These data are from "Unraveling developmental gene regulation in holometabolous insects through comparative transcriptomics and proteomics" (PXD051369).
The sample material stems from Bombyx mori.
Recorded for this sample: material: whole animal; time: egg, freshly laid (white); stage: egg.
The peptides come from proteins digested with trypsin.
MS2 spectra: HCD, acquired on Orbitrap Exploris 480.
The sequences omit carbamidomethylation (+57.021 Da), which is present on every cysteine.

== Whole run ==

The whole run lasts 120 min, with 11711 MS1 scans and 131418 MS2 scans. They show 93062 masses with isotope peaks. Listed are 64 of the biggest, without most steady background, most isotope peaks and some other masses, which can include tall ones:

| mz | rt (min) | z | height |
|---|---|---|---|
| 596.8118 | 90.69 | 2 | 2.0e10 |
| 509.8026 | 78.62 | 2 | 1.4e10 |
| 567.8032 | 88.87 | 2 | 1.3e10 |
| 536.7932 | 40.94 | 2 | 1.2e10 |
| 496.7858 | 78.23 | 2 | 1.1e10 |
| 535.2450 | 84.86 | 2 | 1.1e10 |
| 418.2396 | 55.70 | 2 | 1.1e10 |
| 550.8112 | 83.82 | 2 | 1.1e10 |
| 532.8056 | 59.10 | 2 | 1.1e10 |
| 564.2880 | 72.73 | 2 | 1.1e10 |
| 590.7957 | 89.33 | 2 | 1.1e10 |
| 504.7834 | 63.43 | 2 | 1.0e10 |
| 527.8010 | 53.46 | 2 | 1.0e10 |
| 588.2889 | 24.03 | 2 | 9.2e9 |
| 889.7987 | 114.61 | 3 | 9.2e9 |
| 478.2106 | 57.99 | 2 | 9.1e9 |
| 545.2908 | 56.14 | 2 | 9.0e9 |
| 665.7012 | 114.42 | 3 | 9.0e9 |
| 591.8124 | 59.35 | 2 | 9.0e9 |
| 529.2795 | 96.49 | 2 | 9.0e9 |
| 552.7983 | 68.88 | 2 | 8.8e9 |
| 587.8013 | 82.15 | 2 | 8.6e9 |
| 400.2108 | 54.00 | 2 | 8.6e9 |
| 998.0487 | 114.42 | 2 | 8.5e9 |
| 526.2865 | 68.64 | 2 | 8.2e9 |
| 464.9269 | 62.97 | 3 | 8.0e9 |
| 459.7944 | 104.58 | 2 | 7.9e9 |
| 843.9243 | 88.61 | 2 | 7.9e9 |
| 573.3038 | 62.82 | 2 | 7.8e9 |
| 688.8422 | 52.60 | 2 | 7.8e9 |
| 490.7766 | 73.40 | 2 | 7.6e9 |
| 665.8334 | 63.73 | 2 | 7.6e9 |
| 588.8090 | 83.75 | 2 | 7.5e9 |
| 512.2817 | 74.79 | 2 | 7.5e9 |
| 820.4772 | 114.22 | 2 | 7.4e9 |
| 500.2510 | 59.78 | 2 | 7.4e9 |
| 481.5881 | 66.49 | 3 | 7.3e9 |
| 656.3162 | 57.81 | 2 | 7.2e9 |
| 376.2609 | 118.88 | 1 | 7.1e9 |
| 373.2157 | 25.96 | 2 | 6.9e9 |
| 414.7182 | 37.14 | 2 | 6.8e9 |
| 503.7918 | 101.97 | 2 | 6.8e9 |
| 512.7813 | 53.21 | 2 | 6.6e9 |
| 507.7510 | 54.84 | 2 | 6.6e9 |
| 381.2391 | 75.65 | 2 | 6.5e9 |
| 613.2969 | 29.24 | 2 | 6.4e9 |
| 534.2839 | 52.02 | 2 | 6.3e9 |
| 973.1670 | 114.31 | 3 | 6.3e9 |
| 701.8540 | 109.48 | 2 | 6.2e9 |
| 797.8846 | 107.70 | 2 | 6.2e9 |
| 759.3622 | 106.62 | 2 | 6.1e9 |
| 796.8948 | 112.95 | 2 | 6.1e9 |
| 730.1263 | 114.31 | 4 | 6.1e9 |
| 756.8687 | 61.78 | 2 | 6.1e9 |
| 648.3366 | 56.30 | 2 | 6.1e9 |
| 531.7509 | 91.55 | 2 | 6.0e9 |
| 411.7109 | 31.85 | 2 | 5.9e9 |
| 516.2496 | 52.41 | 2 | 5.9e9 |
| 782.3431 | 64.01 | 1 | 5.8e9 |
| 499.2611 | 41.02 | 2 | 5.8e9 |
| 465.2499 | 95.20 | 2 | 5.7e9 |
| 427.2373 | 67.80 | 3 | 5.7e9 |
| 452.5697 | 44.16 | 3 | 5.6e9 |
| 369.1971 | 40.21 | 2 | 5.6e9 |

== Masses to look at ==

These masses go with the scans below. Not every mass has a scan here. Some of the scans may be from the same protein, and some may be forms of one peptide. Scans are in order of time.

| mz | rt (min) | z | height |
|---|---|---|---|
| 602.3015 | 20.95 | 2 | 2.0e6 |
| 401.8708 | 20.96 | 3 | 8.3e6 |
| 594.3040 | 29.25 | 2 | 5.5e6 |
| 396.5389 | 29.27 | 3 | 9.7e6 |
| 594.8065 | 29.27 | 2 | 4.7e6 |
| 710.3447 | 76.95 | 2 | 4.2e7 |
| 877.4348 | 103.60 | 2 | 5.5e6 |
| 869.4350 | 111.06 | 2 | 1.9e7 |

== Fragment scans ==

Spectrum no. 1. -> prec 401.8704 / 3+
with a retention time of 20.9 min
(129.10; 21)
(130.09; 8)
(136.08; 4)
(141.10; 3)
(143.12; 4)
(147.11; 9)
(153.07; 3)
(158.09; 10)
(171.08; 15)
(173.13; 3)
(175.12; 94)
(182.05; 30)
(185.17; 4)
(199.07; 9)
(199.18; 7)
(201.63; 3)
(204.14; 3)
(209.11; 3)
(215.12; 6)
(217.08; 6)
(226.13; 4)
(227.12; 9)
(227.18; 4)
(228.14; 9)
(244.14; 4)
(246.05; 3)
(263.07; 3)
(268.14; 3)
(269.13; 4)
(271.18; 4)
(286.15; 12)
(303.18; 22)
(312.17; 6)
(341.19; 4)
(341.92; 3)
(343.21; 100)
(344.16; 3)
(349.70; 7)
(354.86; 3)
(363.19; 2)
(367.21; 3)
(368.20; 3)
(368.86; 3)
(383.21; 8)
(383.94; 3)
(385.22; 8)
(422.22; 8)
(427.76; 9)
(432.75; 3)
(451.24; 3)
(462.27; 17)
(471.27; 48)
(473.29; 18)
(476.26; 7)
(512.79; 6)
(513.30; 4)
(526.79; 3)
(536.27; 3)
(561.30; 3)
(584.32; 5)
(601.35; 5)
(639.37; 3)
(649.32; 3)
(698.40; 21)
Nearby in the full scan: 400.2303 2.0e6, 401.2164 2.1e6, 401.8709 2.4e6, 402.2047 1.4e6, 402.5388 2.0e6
Annotated peaks:
175.12 → y1
303.18 → y2
201.63 → y3 2+
473.29 → y4
601.35 → y5
698.40 → y6
349.70 → y6 2+
427.76 → y7 2+
471.27 → y8 2+
263.07 → b2
158.09 → y1-NH3
286.15 → y2-NH3
385.22 → y3-NH3
584.32 → y5-NH3
341.19 → y6-NH3 2+
462.27 → y8-H2O 2+
199.07 → b2-CH4SO
228.14 → int VQ
244.14 → int SR
Suggested sequence: DM[Oxidation]SRPQAVQR
Confidence: near certain

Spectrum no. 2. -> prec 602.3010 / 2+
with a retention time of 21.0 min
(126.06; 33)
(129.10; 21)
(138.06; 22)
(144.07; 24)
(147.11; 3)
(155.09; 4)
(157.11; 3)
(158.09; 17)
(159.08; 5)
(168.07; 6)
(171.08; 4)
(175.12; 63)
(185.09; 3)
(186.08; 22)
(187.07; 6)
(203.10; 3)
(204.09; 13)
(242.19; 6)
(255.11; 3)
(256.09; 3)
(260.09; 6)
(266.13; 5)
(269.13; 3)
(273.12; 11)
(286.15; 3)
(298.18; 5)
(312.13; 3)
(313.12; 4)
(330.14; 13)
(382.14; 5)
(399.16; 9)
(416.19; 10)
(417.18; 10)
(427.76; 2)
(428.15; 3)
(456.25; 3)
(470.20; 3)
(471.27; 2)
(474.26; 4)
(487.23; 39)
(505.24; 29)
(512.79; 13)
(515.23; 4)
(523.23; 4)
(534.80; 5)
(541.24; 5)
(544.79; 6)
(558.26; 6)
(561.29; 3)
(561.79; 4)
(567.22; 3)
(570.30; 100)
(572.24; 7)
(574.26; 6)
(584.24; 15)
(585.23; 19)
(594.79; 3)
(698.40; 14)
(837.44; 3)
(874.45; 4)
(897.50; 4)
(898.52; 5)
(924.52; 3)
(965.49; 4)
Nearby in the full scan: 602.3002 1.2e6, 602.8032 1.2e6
The same neutral mass as scan 1, at another charge and at about the same time. Recurring here: scan 1's y1, y6, y7 2+ and y8 2+.
Annotated peaks:
175.12 → y1
698.40 → y6
427.76 → y7 2+
471.27 → y8 2+
544.79 → y9 2+
157.11 → y1-H2O
158.09 → y1-NH3
286.15 → y2-NH3
512.79 → y9-CH4SO 2+
965.49 → b9-CH4SO
570.30 → parent-CH4SO 2+
Suggested sequence: DM[Oxidation]SRPQAVQR
Confidence: near certain

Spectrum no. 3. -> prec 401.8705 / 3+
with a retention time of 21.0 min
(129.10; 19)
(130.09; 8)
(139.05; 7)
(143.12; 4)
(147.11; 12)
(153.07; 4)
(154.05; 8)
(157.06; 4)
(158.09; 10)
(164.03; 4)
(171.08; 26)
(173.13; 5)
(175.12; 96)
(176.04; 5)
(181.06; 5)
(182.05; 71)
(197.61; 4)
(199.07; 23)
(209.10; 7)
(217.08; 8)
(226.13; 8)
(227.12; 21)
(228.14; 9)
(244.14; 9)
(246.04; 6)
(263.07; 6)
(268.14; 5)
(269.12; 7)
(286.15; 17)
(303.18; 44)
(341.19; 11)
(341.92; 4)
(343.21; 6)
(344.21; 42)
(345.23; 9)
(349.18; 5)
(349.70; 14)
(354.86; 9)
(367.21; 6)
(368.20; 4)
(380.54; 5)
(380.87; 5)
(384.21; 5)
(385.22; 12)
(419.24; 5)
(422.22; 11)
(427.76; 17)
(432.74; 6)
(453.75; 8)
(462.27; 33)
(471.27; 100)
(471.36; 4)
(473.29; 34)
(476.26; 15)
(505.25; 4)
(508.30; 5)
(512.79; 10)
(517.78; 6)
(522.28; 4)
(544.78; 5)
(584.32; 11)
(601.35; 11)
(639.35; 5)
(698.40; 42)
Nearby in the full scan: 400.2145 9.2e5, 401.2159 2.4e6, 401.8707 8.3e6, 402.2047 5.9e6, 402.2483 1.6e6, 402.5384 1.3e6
The same precursor as scan 1 and at about the same time. The peaks in common include scan 1's y1, y2, y4, y5, y6, y6 2+, y7 2+ and y8 2+.
Annotated peaks:
175.12 → y1
303.18 → y2
473.29 → y4
601.35 → y5
698.40 → y6
349.70 → y6 2+
427.76 → y7 2+
471.27 → y8 2+
544.78 → y9 2+
263.07 → b2
158.09 → y1-NH3
286.15 → y2-NH3
385.22 → y3-NH3
584.32 → y5-NH3
341.19 → y6-NH3 2+
419.24 → y7-NH3 2+
462.27 → y8-H2O 2+
512.79 → y9-CH4SO 2+
199.07 → b2-CH4SO
380.54 → parent-CH4SO 3+
228.14 → int VQ
244.14 → int SR
380.87 → parent-CH4SO 3+ M+1
Suggested sequence: DM[Oxidation]SRPQAVQR
Confidence: near certain

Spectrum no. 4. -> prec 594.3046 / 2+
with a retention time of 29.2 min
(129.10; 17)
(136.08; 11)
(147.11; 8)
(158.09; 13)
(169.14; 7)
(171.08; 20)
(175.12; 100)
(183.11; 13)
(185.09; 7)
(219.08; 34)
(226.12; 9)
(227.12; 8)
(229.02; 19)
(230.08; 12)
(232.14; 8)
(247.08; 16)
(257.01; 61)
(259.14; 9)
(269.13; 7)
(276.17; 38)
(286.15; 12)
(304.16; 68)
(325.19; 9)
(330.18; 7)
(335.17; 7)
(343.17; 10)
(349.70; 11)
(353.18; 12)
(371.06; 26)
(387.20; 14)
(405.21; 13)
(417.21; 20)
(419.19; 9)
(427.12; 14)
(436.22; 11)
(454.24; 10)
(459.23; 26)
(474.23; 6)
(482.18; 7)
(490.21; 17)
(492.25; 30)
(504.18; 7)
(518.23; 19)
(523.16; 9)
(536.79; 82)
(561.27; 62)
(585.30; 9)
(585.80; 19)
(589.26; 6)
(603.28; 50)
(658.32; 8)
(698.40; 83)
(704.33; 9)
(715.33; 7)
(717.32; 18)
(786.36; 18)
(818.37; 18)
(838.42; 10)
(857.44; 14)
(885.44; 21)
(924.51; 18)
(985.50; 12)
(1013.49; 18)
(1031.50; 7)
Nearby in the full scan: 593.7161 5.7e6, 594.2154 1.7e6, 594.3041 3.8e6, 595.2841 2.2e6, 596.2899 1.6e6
Relative to scan 2, the neutral mass is about 15.99 Da lighter. Shared peaks include scan 2's y1 and y6. Shifted by that mass, divided by the ion's charge: that scan's y9 2+ to 536.79.
Annotated peaks:
175.12 → y1
698.40 → y6
349.70 → y6 2+
536.79 → y9 2+
247.08 → b2
490.21 → b4
715.33 → b6
786.36 → b7
885.44 → b8
1013.49 → b9
158.09 → y1-NH3
286.15 → y2-NH3
924.51 → y8-NH3
219.08 → a2
857.44 → a8
985.50 → a9
585.30 → parent-H2O 2+
585.80 → parent-NH3 2+
Suggested sequence: DMSRPQAVQR
Confidence: near certain

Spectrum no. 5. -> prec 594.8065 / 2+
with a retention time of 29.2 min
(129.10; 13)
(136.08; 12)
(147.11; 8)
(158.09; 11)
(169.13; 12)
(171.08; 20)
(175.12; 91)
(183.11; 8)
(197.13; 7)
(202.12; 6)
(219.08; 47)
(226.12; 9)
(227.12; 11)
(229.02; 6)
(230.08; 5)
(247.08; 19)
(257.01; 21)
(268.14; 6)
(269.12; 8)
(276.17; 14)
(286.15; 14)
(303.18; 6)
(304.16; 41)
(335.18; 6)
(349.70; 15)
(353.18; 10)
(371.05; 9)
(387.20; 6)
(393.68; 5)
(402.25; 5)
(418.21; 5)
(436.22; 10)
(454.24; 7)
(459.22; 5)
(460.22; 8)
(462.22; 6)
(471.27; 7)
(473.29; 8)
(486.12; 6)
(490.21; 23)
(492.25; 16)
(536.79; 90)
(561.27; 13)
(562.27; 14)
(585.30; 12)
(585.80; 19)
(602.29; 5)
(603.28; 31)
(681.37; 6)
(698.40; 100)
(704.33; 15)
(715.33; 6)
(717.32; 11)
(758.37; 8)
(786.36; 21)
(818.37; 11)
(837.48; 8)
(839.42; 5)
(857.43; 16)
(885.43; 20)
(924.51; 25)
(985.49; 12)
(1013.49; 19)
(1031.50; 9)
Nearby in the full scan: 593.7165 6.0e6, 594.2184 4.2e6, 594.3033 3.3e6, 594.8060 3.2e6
Annotated peaks:
175.12 → y1
303.18 → y2
402.25 → y3
473.29 → y4
698.40 → y6
349.70 → y6 2+
471.27 → y8 2+
536.79 → y9 2+
247.08 → b2
490.21 → b4
715.33 → b6
786.36 → b7
393.68 → b7 2+
885.43 → b8
1013.49 → b9
158.09 → y1-NH3
286.15 → y2-NH3
681.37 → y6-NH3
837.48 → y7-NH3
924.51 → y8-NH3
219.08 → a2
462.22 → a4
758.37 → a7
857.43 → a8
985.49 → a9
585.30 → parent-H2O 2+
585.80 → parent-NH3 2+
226.12 → int PQ
Suggested sequence: DMSRPQAVQR as its M+1 isotope
Confidence: near certain

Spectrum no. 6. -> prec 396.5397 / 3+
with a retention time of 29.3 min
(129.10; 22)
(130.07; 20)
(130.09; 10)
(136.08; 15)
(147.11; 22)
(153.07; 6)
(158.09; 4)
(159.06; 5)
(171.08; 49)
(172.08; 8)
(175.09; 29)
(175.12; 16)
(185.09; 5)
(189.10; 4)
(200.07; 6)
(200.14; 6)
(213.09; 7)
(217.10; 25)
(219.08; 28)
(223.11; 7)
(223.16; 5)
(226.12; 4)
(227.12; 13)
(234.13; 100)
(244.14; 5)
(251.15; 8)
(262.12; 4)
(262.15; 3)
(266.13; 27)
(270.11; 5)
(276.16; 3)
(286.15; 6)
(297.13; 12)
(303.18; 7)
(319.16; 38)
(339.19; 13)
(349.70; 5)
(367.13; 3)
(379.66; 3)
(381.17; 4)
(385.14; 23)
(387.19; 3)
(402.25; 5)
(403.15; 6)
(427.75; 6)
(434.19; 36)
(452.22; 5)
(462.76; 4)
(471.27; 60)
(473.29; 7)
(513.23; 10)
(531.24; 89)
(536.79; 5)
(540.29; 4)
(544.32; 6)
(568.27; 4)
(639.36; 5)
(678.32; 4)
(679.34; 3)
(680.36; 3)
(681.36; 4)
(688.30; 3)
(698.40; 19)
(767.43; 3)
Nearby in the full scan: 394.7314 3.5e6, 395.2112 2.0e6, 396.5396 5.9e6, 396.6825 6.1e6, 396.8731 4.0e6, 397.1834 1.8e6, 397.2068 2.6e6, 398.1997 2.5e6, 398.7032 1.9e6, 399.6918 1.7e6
The same neutral mass as scan 4, at another charge and at about the same time. The peaks in common include that scan's y1, y6, y6 2+ and y9 2+.
Annotated peaks:
175.12 → y1
303.18 → y2
402.25 → y3
473.29 → y4
698.40 → y6
349.70 → y6 2+
427.75 → y7 2+
471.27 → y8 2+
536.79 → y9 2+
158.09 → y1-NH3
286.15 → y2-NH3
681.36 → y6-NH3
462.76 → y8-NH3 2+
219.08 → a2
Suggested sequence: DMSRPQAVQR
Confidence: near certain

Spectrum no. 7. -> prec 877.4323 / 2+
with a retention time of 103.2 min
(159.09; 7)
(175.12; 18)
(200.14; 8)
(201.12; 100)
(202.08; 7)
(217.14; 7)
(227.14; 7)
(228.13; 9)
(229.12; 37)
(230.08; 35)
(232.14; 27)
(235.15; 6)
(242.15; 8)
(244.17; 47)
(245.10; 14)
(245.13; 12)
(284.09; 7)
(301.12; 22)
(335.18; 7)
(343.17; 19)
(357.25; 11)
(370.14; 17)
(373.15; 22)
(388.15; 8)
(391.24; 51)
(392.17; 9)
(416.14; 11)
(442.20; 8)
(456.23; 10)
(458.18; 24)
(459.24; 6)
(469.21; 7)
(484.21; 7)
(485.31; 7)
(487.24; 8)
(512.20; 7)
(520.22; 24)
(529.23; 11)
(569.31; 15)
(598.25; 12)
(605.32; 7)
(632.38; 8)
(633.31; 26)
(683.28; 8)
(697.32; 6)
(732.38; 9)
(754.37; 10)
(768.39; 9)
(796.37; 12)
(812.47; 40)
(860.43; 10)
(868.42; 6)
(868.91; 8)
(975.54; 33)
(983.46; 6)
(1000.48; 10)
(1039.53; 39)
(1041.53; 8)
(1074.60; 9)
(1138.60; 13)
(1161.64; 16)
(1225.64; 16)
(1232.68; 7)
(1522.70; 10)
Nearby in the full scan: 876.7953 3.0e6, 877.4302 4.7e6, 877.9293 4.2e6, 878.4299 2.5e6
Annotated peaks:
244.17 → y2
357.25 → y3
485.31 → y4
632.38 → y5
1039.53 → y8
1138.60 → y9
1225.64 → y10
229.12 → b2
343.17 → b3
529.23 → b5
227.14 → y2-NH3
812.47 → y7-CH4SO
975.54 → y8-CH4SO
1074.60 → y9-CH4SO
1161.64 → y10-CH4SO
1232.68 → y11-CH4SO
754.37 → y13-H2O 2+
512.20 → b5-NH3
598.25 → b6-H2O
697.32 → b7-H2O
201.12 → a2
868.42 → parent-H2O 2+
301.12 → int NDA
388.15 → int NDAS
392.17 → int PM[Oxidation]F
520.22 → int PM[Oxidation]FQ
633.31 → int PM[Oxidation]FQL
Suggested sequence: DINDASVYPM[Oxidation]FQLPK
Confidence: near certain

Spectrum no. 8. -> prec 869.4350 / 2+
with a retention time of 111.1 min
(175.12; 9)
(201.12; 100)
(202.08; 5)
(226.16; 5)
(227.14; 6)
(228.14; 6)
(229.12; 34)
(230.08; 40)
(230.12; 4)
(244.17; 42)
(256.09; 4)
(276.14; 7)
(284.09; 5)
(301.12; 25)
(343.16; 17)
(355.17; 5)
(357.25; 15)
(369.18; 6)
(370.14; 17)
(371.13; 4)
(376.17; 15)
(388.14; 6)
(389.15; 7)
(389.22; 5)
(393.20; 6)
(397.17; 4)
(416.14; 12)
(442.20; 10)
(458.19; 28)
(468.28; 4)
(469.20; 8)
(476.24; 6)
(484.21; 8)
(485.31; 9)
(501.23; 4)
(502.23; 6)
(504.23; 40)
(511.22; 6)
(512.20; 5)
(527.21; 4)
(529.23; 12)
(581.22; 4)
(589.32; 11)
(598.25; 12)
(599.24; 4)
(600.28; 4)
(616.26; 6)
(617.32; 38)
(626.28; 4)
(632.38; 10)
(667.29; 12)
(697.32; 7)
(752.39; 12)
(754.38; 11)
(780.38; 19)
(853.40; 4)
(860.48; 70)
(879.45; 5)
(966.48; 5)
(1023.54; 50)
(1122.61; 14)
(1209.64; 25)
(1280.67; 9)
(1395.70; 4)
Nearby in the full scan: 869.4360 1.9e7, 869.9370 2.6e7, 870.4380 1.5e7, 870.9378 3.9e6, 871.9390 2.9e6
Compared with scan 7, this peptide measures about 15.99 Da lighter. Recurring here: scan 7's b2, b3, b5, y2, y3, y4 and y5. Shifted by that mass: that scan's y8 to 1023.54, y9 to 1122.61, y10 to 1209.64.
Annotated peaks:
244.17 → y2
357.25 → y3
485.31 → y4
632.38 → y5
860.48 → y7
1023.54 → y8
1122.61 → y9
1209.64 → y10
1280.67 → y11
1395.70 → y12
229.12 → b2
343.16 → b3
458.19 → b4
529.23 → b5
616.26 → b6
226.16 → y2-H2O
227.14 → y2-NH3
468.28 → y4-NH3
511.22 → b5-H2O
512.20 → b5-NH3
598.25 → b6-H2O
599.24 → b6-NH3
697.32 → b7-H2O
201.12 → a2
501.23 → a5
202.08 → int ND-CO
228.14 → int IN
230.08 → int ND
276.14 → int FQ
301.12 → int NDA
376.17 → int PMF
389.22 → int FQL
504.23 → int PMFQ
617.32 → int PMFQL
Suggested sequence: DINDASVYPMFQLPK
Confidence: near certain

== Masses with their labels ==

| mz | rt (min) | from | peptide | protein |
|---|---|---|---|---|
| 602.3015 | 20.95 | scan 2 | DM[Oxidation]SRPQAVQR | RpS26 |
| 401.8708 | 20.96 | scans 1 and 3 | DM[Oxidation]SRPQAVQR | RpS26 |
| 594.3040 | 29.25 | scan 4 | DMSRPQAVQR | RpS26 |
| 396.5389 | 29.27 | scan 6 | DMSRPQAVQR | RpS26 |
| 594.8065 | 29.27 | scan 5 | DMSRPQAVQR as its M+1 isotope | RpS26 |
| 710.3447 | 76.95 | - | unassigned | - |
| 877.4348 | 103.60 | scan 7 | DINDASVYPM[Oxidation]FQLPK | RpS26 |
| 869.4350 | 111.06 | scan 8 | DINDASVYPMFQLPK | RpS26 |

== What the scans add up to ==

- Scans 1, 2, 3, 4, 5, 6, 7 and 8: 2 peptides of 40S ribosomal protein S26 (RpS26, Q5UAL7). These scans cover residues 52-66 and 105-114 of its 115 residues.